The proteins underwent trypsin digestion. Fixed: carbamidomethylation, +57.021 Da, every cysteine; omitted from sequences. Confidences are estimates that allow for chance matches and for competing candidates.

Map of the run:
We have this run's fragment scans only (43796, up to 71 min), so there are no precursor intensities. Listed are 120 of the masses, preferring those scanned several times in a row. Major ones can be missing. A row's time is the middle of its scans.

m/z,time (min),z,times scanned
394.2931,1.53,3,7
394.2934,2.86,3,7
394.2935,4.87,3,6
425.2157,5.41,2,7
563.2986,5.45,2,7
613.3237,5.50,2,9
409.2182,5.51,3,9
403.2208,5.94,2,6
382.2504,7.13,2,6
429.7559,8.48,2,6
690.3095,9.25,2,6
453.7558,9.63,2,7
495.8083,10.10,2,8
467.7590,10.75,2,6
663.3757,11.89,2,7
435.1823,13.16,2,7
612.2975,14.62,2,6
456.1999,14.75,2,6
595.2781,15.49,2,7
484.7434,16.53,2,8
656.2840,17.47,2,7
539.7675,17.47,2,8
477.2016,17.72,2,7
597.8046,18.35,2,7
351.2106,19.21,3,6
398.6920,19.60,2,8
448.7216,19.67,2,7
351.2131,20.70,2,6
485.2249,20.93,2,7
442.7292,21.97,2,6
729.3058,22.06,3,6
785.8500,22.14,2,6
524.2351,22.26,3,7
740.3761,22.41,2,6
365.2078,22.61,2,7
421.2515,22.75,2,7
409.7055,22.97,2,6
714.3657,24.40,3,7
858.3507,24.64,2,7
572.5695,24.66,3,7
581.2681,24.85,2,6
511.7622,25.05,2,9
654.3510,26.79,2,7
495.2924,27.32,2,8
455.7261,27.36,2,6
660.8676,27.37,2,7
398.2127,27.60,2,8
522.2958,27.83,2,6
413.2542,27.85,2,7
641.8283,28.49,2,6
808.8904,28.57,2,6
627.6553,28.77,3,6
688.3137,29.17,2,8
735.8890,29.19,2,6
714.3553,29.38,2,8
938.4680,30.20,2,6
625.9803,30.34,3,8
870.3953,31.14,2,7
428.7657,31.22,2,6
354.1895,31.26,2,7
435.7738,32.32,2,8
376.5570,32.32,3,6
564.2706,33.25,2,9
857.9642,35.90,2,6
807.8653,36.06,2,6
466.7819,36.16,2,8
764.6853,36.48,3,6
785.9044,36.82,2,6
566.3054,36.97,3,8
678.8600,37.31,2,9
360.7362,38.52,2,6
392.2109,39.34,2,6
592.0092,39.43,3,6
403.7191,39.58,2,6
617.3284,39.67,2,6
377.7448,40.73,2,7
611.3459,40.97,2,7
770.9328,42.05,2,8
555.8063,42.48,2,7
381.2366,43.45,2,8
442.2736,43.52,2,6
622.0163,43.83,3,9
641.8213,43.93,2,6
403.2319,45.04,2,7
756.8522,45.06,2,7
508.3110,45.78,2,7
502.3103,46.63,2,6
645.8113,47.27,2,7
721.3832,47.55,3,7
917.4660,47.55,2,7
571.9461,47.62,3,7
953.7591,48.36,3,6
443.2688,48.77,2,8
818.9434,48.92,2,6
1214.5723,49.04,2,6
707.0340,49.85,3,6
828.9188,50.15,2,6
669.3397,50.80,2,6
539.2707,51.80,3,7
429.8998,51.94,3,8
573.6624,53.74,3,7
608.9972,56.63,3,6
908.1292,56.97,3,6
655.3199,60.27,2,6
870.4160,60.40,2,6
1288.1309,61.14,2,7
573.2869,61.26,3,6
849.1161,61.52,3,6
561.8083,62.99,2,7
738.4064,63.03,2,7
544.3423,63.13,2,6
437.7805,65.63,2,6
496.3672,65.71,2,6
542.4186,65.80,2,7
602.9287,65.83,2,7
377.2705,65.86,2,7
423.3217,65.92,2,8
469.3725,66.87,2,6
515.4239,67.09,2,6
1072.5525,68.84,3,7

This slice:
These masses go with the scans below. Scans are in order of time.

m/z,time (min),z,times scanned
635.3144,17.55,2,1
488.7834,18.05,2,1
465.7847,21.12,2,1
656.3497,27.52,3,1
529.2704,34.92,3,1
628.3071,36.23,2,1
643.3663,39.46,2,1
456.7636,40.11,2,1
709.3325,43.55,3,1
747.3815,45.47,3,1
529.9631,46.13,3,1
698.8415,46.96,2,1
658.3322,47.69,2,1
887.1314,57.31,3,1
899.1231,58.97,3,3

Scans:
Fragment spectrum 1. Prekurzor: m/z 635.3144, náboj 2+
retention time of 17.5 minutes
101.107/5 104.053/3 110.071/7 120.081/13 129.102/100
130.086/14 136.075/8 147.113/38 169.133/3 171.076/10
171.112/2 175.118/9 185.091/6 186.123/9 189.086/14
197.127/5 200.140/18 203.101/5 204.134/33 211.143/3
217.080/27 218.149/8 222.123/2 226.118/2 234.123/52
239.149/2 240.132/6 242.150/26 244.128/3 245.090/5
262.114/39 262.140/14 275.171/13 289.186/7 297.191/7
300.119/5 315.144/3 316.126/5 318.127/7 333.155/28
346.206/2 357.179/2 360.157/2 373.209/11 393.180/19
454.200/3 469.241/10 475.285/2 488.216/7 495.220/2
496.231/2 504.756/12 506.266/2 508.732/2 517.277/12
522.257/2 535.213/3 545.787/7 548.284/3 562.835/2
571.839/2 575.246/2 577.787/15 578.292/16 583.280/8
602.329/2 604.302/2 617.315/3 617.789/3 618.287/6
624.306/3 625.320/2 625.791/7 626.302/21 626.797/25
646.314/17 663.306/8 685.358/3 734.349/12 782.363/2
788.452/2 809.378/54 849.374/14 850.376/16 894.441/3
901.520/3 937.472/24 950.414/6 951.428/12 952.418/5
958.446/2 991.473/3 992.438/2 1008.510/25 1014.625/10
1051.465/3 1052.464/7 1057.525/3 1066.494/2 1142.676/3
Match: NFAKYEGNAAGK
Match probability: 99%
Explained peaks: K immonium = 101.107, F immonium = 120.081, y1-H2O = 129.102, y1-NH3 = 130.086, Y immonium = 136.075, y1 = 147.113, y2-H2O = 186.123, int. AK = 200.140, y2 = 204.134, a2 = 234.123, b2-NH3 = 245.090, b2 = 262.114, y3 = 275.171, b3-H2O = 315.144, b3-NH3 = 316.126, b3 = 333.155, y4 = 346.206, b8-NH3++ = 454.200, y9++ = 469.241, y10++ = 504.756, y6 = 517.277, y11++ = 578.292, b5 = 624.306, precursor-H2O++ = 626.302, precursor-NH3++ = 626.797, y7 = 646.314, y8 = 809.378, y9 = 937.472, y10-NH3 = 991.473, y10 = 1008.510, b10 = 1066.494

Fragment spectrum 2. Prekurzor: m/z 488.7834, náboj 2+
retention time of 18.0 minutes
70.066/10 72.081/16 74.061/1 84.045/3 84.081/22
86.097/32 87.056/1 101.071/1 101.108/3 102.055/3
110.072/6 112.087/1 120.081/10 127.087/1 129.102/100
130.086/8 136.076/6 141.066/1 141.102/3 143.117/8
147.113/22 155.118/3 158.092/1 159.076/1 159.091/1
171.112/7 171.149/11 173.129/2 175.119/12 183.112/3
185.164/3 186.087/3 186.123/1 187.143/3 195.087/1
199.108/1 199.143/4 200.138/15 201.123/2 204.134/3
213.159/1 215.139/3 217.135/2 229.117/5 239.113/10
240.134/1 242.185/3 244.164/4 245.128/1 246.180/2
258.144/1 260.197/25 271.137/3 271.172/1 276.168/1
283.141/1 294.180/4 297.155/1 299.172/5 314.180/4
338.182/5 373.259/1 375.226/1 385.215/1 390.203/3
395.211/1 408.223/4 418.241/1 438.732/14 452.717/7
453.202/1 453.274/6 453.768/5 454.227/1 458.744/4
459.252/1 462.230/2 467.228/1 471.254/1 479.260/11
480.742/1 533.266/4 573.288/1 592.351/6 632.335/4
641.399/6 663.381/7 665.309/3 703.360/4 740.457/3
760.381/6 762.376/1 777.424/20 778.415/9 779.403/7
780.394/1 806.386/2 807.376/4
Match: AKNAIANFK
Match probability: 99%
Explained peaks: K-NH3 immonium = 84.081, L/I immonium = 86.097, N immonium = 87.056, K immonium = 101.108, F immonium = 120.081, y1-H2O = 129.102, y1-NH3 = 130.086, y1 = 147.113, b2-NH3 = 183.112, b2 = 200.138, y4++ = 240.134, b6-H2O++ = 276.168, y2 = 294.180, b3-NH3 = 297.155, int. NAI = 299.172, b3 = 314.180, b4 = 385.215, y3 = 408.223, y4-NH3 = 462.230, y4 = 479.260, y6 = 663.381, y7 = 777.424

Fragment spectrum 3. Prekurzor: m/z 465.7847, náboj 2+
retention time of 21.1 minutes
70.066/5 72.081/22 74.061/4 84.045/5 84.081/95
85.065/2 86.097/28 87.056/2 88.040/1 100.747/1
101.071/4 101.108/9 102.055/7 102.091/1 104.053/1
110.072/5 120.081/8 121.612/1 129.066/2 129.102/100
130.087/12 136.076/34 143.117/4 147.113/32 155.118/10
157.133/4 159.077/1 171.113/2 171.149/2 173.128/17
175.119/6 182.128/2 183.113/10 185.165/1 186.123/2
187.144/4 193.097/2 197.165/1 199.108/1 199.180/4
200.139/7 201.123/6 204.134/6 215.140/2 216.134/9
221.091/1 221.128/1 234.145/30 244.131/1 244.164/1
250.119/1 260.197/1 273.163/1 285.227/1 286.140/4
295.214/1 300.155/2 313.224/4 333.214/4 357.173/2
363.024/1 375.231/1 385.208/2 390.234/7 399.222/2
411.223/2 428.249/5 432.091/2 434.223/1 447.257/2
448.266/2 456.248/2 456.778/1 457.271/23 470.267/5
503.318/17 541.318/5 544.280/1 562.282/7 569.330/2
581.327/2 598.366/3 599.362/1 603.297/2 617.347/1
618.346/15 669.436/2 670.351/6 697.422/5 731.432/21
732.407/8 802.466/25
Match: KAIDLGVSK
Match probability: 99%
Explained peaks: V immonium = 72.081, K-NH3 immonium = 84.081, L/I immonium = 86.097, D immonium = 88.040, a1 = 101.108, y1-H2O = 129.102, y1-NH3 = 130.087, int. LG-CO = 143.117, y1 = 147.113, int. LG = 171.113, b2-H2O = 182.128, b2-NH3 = 183.113, b2 = 200.139, y2-H2O = 216.134, y2 = 234.145, int. GVS = 244.131, a3 = 285.227, int. DLG = 286.140, b3-H2O = 295.214, int. AID = 300.155, b3 = 313.224, y3 = 333.214, int. DLGV = 385.208, y4 = 390.234, int. IDLG = 399.222, b4-NH3 = 411.223, b4 = 428.249, precursor-H2O++ = 456.778, precursor-NH3++ = 457.271, y5 = 503.318, b6-NH3 = 581.327, y6 = 618.346, b7 = 697.422, y7 = 731.432, y8 = 802.466

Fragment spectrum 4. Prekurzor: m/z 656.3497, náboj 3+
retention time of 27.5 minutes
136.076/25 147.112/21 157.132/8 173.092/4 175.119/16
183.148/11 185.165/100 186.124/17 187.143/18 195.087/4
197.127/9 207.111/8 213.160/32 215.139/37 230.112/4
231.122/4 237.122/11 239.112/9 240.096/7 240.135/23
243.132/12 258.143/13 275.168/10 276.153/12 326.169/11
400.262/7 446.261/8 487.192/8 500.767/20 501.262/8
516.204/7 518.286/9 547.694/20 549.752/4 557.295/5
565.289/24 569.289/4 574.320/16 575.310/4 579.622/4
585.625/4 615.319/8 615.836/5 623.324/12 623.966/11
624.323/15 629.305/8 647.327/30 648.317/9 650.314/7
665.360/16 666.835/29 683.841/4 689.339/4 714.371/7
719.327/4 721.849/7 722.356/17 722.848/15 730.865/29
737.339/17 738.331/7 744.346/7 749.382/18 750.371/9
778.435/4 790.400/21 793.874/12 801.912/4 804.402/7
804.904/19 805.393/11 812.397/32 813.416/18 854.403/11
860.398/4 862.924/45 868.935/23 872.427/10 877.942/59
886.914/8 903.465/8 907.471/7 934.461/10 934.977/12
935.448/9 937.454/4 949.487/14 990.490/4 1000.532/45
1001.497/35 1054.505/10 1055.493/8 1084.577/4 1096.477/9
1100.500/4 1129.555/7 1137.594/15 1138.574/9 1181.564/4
Match: VIEQMTKHPLTDQGIEK
Match probability: 99%
Explained peaks: y1 = 147.112, a2 = 185.165, b2 = 213.160, y2-H2O = 258.143, y2 = 276.153, y4 = 446.261, y9++ = 500.767, y5-NH3 = 557.295, y10++ = 569.289, y5 = 574.320, y15+++ = 585.625, y16+++ = 623.324, y6 = 689.339, y13++ = 749.382, y7 = 790.400, y14-H2O++ = 804.402, y14-NH3++ = 804.904, y14++ = 813.416, y15-H2O++ = 868.935, y15++ = 877.942, y8 = 903.465, b8-H2O = 949.487, y9 = 1000.532, y10 = 1137.594

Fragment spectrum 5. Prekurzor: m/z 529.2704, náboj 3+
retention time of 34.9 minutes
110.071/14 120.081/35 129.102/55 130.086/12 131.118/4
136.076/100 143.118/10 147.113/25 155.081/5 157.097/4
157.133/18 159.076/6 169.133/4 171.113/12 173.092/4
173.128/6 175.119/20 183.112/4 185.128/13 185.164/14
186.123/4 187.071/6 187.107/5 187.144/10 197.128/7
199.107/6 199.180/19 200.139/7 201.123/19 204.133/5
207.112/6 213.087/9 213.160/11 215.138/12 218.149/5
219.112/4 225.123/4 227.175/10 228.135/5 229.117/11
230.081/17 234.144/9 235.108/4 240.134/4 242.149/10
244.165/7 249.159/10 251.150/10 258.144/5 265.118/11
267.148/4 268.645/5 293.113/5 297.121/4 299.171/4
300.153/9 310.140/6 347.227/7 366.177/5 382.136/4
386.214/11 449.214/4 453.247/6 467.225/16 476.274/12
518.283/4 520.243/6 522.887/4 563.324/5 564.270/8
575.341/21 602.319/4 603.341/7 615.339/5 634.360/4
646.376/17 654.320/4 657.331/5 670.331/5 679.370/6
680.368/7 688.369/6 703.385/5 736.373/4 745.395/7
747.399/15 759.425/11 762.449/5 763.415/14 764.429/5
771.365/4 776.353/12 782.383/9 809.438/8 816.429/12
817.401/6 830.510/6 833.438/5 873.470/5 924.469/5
Match: LHDTPPDYAVELSK picked at isotope +1
Match probability: 99%
Explained peaks: H immonium = 110.071, y1-H2O = 129.102, y1-NH3 = 130.086, Y immonium = 136.076, y1 = 147.113, y2 = 234.144, b2 = 251.150, int. AVE = 300.153, int. PPD = 310.140, y3 = 347.227, b3 = 366.177, b4-H2O = 449.214, b4 = 467.225, y4 = 476.274, y5 = 575.341, y6 = 646.376, b7 = 776.353, y7 = 809.438, y8 = 924.469

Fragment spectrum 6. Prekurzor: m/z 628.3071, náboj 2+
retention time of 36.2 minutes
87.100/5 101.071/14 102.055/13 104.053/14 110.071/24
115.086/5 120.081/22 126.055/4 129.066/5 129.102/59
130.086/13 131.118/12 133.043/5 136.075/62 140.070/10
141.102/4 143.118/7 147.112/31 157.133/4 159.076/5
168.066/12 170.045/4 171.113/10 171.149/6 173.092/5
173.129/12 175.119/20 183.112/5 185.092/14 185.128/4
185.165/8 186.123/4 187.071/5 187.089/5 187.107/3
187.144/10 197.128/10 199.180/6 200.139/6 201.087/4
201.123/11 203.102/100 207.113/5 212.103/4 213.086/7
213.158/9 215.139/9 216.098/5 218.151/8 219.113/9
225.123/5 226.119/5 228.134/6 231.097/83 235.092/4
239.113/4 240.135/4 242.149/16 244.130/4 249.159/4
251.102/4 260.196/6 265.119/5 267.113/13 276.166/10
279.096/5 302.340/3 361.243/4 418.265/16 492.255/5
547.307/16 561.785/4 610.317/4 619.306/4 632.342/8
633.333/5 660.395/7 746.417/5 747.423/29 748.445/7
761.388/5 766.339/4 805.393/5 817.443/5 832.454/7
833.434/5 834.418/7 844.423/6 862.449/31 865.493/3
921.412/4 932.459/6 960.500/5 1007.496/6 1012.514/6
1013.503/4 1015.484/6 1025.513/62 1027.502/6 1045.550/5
Match: TEYDSIEGTIK
Match probability: 99%
Explained peaks: E immonium = 102.055, y1-H2O = 129.102, y1-NH3 = 130.086, Y immonium = 136.075, y1 = 147.112, int. GT = 159.076, int. SI-CO = 173.129, int. SI-H2O = 183.112, int. EG = 187.071, int. TI-CO = 187.144, int. TI-H2O = 197.128, int. SI = 201.123, a2 = 203.102, b2-H2O = 213.086, int. TI = 215.139, b2 = 231.097, int. YD-CO = 251.102, y2 = 260.196, int. YD = 279.096, y3 = 361.243, y4 = 418.265, y5 = 547.307, y6 = 660.395, y7 = 747.423, y8 = 862.449, y9-H2O = 1007.496, y9 = 1025.513

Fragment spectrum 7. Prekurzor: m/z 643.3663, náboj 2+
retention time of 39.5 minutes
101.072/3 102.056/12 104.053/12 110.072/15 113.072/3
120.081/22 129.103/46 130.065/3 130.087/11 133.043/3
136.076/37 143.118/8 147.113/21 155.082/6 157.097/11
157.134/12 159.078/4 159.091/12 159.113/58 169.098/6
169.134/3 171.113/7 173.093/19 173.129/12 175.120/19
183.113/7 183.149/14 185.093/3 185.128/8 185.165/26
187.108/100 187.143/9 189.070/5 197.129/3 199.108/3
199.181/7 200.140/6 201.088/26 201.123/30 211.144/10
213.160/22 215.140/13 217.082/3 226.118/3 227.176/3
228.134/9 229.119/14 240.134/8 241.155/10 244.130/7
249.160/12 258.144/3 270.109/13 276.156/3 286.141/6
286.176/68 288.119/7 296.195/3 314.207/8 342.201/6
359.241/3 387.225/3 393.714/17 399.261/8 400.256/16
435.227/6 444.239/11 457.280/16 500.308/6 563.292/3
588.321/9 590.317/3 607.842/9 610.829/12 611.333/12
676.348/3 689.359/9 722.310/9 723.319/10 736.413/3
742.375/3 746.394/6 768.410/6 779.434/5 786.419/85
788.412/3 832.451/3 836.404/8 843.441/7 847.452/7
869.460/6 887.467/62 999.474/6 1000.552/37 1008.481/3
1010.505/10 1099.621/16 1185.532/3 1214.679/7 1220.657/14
Match: SVVLTPTMGPGVK
Match probability: 90%
Explained peaks: M immonium = 104.053, y1-H2O = 129.103, y1-NH3 = 130.087, y1 = 147.113, int. GP = 155.082, int. GV = 157.097, a2 = 159.113, b2-H2O = 169.098, int. TP-CO = 171.113, int. VL-CO = 185.165, b2 = 187.108, int. LT-CO = 187.143, int. MG = 189.070, int. LT-H2O = 197.129, int. TP = 199.108, int. VL = 213.160, int. LT = 215.140, b3 = 286.176, int. VLT-H2O = 296.195, int. VLT = 314.207, y8++ = 393.714, b4 = 399.261, y4 = 400.256, y9++ = 444.239, y5 = 457.280, b5 = 500.308, y6 = 588.321, y8-H2O = 768.410, y8 = 786.419, y9-H2O = 869.460, y9 = 887.467, y10 = 1000.552, y11 = 1099.621
Probable co-eluting peptide: AESVGMMPIYTGVKGEEK/3 at m/z 642.65, with b2 = 201.088, y2 = 276.156, b3 = 288.119, y5 = 590.317, y8 = 847.452, y11 = 1220.657

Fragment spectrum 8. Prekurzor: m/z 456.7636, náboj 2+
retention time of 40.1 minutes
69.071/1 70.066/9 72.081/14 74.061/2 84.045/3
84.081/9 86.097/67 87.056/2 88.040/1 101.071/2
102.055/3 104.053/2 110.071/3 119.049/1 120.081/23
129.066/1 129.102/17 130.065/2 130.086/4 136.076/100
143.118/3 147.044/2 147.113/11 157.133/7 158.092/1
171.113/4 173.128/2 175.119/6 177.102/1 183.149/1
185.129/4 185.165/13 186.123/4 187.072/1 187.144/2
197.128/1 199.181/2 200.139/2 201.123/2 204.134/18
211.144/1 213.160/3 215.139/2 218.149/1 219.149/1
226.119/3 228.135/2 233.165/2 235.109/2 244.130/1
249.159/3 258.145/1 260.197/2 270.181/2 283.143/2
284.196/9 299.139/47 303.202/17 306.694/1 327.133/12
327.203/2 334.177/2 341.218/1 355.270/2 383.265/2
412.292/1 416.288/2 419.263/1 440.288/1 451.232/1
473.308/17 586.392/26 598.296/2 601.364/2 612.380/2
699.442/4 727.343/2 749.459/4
Match: YYIGIVGK
Match probability: 98%
Explained peaks: V immonium = 72.081, K-NH3 immonium = 84.081, L/I immonium = 86.097, y1-H2O = 129.102, y1-NH3 = 130.086, Y immonium = 136.076, int. IG-CO = 143.118, y1 = 147.113, int. IG = 171.113, int. IV-CO = 185.165, y2-H2O = 186.123, y2 = 204.134, int. IV = 213.160, int. GIV = 270.181, int. IGI = 284.196, a2 = 299.139, y3 = 303.202, b2 = 327.133, int. GIVG = 327.203, int. YIG = 334.177, int. IGIV = 383.265, y4 = 416.288, y5 = 473.308, y6 = 586.392, y7 = 749.459

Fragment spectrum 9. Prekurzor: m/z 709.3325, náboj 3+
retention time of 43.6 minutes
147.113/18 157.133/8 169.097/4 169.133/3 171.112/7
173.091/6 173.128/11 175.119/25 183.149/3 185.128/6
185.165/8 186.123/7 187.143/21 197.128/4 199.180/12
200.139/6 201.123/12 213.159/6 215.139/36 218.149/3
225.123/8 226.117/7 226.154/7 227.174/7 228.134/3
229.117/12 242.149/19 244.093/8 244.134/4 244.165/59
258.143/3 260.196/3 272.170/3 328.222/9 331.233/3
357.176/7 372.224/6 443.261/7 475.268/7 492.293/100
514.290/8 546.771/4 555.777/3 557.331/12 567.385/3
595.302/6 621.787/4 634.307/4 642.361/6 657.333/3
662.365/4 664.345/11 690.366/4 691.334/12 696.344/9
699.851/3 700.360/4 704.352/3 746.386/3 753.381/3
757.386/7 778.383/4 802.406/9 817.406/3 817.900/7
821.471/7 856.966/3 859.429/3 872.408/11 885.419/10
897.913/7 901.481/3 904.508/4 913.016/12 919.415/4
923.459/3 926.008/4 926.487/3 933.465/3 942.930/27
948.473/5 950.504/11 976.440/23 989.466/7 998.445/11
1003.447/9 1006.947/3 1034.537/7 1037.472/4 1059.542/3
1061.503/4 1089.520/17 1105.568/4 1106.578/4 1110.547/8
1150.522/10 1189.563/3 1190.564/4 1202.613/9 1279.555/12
Match: IQDGSFAKEFMDDQAAGAPK
Match probability: 99%
Explained peaks: y1 = 147.113, b2-NH3 = 225.123, int. GAP = 226.117, y2-H2O = 226.154, b2 = 242.149, y2 = 244.165, b3 = 357.176, y4 = 372.224, y5 = 443.261, y6 = 514.290, y7 = 642.361, y8 = 757.386, y9 = 872.408, y17++ = 885.419, y18++ = 942.930, y19-NH3++ = 998.445, y10 = 1003.447, y19++ = 1006.947, y11 = 1150.522, y12 = 1279.555

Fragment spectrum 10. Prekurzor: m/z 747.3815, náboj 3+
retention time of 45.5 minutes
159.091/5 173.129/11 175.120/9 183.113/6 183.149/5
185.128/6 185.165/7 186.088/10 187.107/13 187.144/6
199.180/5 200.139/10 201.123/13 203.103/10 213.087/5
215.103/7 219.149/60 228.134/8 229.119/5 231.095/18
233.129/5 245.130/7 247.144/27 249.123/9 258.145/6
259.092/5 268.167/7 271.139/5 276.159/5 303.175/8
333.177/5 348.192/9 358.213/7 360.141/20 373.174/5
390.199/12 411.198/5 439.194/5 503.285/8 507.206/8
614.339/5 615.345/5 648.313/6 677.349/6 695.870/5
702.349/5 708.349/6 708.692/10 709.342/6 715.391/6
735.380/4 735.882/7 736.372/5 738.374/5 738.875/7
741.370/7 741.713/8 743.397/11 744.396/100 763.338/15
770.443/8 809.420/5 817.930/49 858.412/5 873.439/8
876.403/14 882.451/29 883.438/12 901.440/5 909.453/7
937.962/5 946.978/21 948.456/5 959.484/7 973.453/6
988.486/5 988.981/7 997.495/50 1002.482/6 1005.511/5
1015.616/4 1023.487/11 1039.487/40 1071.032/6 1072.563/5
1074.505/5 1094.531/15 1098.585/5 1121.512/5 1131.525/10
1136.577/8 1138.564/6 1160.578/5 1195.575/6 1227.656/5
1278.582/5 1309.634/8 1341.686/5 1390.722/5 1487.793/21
Match: VFTEEFPYTEARPAVINEK
Match probability: 99%
Explained peaks: int. IN-CO = 200.139, int. TE-CO = 203.103, int. TE-H2O = 213.087, a2 = 219.149, int. IN = 228.134, int. TE = 231.095, int. FP = 245.130, b2 = 247.144, int. FT = 249.123, y2-H2O = 258.145, int. EE = 259.092, int. PAV = 268.167, y2 = 276.159, b3 = 348.192, int. TEE = 360.141, y3-NH3 = 373.174, y3 = 390.199, y4 = 503.285, int. FTEE = 507.206, y11++ = 614.339, y12++ = 695.870, y13-H2O++ = 735.380, y13-NH3++ = 735.882, precursor-H2O+++ = 741.370, precursor-NH3+++ = 741.713, y13++ = 744.396, y7 = 770.443, y14-NH3++ = 809.420, y14++ = 817.930, y15-H2O++ = 873.439, y15++ = 882.451, y16-H2O++ = 937.962, y16++ = 946.978, y17-H2O++ = 988.486, y17-NH3++ = 988.981, y17++ = 997.495, y18++ = 1071.032, y11 = 1227.656, y12 = 1390.722, y13 = 1487.793

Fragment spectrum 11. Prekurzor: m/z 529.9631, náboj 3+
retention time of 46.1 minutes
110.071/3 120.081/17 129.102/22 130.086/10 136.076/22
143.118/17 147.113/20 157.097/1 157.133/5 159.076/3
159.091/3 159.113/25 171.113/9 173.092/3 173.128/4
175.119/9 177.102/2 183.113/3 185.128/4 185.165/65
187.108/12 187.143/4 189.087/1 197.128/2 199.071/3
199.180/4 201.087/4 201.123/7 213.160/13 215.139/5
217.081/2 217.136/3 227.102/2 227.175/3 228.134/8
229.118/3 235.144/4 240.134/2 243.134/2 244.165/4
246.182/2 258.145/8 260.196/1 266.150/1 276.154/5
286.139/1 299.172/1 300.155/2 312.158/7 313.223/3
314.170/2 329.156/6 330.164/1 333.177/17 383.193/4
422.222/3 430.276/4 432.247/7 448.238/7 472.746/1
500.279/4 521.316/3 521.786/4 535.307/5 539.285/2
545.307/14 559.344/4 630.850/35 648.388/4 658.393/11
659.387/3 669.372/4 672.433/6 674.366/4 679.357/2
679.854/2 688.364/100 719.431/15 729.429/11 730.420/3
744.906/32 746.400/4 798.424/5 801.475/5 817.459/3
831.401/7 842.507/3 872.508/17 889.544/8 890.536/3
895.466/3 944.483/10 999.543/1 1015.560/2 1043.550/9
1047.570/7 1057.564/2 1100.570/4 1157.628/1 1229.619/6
Match: VIDGRPLYELVGEK
Match probability: 99%
Explained peaks: y1-H2O = 129.102, y1-NH3 = 130.086, Y immonium = 136.076, y1 = 147.113, int. VG = 157.097, a2 = 185.165, int. ID-CO = 201.123, b2 = 213.160, int. EL-CO = 215.139, int. ID = 229.118, int. EL = 243.134, y2-H2O = 258.145, y2 = 276.154, int. IDG = 286.139, int. DGR = 329.156, y3 = 333.177, y4 = 432.247, y11++ = 630.850, y6 = 674.366, y12-H2O++ = 679.357, y12-NH3++ = 679.854, y12++ = 688.364, y13++ = 744.906, a9 = 1015.560, b9 = 1043.550, y9 = 1047.570

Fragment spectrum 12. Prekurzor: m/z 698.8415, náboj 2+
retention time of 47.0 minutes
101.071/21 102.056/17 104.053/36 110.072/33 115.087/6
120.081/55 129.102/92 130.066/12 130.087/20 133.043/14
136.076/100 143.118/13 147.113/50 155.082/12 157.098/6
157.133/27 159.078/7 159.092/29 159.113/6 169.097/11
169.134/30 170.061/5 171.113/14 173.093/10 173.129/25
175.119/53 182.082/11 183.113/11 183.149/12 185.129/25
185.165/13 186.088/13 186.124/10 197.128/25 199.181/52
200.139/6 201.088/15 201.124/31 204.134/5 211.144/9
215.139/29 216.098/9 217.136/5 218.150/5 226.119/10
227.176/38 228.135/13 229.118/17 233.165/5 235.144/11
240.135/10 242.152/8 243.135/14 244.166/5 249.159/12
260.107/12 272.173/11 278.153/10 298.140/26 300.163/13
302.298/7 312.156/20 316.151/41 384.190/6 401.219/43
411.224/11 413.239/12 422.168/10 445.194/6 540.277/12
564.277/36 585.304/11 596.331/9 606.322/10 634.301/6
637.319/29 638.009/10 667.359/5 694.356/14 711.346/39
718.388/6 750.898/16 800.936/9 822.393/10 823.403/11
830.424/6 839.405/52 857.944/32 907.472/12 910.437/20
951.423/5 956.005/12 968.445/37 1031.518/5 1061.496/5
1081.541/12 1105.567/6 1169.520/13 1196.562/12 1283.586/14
Match: LSDLEQFYPER
Match probability: 99%
Explained peaks: Q immonium = 101.071, E immonium = 102.056, F immonium = 120.081, Y immonium = 136.076, a2 = 173.129, y1 = 175.119, b2-H2O = 183.113, b2 = 201.124, b3-H2O = 298.140, b3 = 316.151, y3-NH3 = 384.190, y3 = 401.219, b4-H2O = 411.224, int. SDLE = 445.194, y4 = 564.277, y5 = 711.346, y6 = 839.405, y7-NH3 = 951.423, y7 = 968.445, y8 = 1081.541, y9 = 1196.562, y10 = 1283.586

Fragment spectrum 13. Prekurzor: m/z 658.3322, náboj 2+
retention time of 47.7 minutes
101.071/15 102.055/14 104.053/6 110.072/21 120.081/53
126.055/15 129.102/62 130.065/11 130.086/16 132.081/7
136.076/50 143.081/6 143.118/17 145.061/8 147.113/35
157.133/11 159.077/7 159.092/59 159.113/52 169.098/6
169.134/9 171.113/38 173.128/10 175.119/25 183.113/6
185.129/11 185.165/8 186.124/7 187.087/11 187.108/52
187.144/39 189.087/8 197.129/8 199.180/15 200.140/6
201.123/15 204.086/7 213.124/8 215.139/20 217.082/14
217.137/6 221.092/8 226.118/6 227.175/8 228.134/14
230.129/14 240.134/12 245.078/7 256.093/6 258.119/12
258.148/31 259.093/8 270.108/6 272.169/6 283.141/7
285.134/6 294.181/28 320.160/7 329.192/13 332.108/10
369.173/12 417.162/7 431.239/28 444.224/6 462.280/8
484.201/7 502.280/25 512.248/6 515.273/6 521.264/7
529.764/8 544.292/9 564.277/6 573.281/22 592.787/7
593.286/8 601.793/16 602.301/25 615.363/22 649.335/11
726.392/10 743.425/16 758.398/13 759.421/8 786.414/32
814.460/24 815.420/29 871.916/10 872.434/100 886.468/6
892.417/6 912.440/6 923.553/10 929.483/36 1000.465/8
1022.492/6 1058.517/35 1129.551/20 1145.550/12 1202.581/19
Match: LGSEDAQLAHFK
Match probability: 99%
Explained peaks: Q immonium = 101.071, E immonium = 102.055, H immonium = 110.072, F immonium = 120.081, y1-H2O = 129.102, y1-NH3 = 130.086, a2 = 143.118, y1 = 147.113, b2 = 171.113, b3-H2O = 240.134, b3 = 258.148, y2 = 294.181, int. SED = 332.108, b4-H2O = 369.173, y3 = 431.239, b5-H2O = 484.201, y4 = 502.280, y9-NH3++ = 521.264, y9++ = 529.764, y10-H2O++ = 564.277, y10++ = 573.281, y11-H2O++ = 592.787, y11-NH3++ = 593.286, y11++ = 601.793, y5 = 615.363, precursor-H2O++ = 649.335, y6-NH3 = 726.392, y6 = 743.425, y7 = 814.460, y8-NH3 = 912.440, y8 = 929.483, b10 = 1022.492, y9 = 1058.517, y10 = 1145.550, y11 = 1202.581

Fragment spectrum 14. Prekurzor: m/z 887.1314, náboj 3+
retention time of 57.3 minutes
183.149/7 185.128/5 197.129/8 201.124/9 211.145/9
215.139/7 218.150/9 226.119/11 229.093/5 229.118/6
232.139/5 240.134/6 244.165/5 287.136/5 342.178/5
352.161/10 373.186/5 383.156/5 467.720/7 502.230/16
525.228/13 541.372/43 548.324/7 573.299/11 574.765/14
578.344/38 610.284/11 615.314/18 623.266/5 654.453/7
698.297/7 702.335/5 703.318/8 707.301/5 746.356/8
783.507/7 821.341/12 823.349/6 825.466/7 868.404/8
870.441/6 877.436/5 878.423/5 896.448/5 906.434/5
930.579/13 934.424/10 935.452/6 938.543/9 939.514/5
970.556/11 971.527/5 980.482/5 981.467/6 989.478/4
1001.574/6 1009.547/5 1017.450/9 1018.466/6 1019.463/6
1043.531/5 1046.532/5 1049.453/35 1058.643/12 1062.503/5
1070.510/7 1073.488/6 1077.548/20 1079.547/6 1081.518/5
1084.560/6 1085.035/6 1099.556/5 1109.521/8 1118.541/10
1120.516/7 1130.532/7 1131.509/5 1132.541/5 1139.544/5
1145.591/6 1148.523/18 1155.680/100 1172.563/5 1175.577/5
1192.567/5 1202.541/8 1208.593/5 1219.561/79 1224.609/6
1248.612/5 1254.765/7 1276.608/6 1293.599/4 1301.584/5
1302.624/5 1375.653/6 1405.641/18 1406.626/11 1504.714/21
Match: HDVPEENIDVAWVPGAFEIPLIAK
Match probability: 99%
Explained peaks: int. IP-CO = 183.149, int. IA = 185.128, int. VP = 197.129, y2-NH3 = 201.124, int. IP = 211.145, y2 = 218.150, int. PGA = 226.119, int. ID = 229.118, b3 = 352.161, int. PGAF = 373.186, b8++ = 467.720, int. PGAFE = 502.230, b9++ = 525.228, y5 = 541.372, b10++ = 574.765, y11++ = 578.344, b11++ = 610.284, int. PGAFEI = 615.314, y6 = 654.453, int. PEENID = 698.297, b12++ = 703.318, b6 = 707.301, y7 = 783.507, b7 = 821.341, a8 = 906.434, y8 = 930.579, b8 = 934.424, b9 = 1049.453, y10 = 1058.643, b10-H2O = 1130.532, b10-NH3 = 1131.509, b10 = 1148.523, y11 = 1155.680, b11-NH3 = 1202.541, b11 = 1219.561, b23-NH3++ = 1248.612, y12 = 1254.765, b12 = 1405.641, b13 = 1504.714

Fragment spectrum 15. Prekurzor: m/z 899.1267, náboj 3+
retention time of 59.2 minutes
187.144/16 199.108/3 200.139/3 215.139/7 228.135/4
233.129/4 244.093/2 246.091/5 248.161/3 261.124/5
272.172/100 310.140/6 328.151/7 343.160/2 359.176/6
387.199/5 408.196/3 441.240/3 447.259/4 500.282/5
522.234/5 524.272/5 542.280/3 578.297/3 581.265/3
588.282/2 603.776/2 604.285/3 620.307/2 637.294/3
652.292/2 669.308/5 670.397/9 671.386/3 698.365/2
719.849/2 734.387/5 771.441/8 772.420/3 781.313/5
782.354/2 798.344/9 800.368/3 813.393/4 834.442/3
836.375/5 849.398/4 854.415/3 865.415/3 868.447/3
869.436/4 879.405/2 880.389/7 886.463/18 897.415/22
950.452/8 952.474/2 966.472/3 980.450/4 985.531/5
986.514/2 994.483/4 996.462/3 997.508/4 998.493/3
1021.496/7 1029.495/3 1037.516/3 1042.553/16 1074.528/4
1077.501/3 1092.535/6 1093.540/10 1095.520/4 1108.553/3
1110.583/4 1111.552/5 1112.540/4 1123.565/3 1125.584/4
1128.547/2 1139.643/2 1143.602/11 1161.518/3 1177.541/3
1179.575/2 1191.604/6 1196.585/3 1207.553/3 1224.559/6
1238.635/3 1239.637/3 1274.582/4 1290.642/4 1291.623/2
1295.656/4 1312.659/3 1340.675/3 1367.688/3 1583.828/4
Match: TIPYFNFEVPTELTGVDTGILDPR picked at isotope +1
Match probability: 99%
Explained peaks: a2 = 187.144, int. PT = 199.108, b2 = 215.139, int. PY-CO = 233.129, int. PY = 261.124, y2 = 272.172, int. PTE-H2O = 310.140, int. PTE = 328.151, y3 = 387.199, y4 = 500.282, int. PYFN = 522.234, int. PTELT = 542.280, int. PYFNF = 669.308, y7 = 771.441, int. PYFNFE = 798.344, y8-H2O = 868.447, y8-NH3 = 869.436, y8 = 886.463, y9 = 985.531, y10 = 1042.553, b9-H2O = 1093.540, b9 = 1111.552, y11-H2O = 1125.584, y11 = 1143.602, y15 = 1583.828

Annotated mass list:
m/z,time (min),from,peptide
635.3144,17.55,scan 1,NFAKYEGNAAGK
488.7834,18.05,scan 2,AKNAIANFK
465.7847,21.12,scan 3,KAIDLGVSK
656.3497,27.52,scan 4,VIEQMTKHPLTDQGIEK
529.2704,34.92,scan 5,LHDTPPDYAVELSK picked at isotope +1
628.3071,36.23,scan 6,TEYDSIEGTIK
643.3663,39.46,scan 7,SVVLTPTMGPGVK
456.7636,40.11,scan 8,YYIGIVGK
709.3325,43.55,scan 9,IQDGSFAKEFMDDQAAGAPK
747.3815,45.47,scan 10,VFTEEFPYTEARPAVINEK
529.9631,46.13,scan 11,VIDGRPLYELVGEK
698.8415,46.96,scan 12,LSDLEQFYPER
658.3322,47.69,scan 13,LGSEDAQLAHFK
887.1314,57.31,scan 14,HDVPEENIDVAWVPGAFEIPLIAK
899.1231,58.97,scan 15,TIPYFNFEVPTELTGVDTGILDPR picked at isotope +1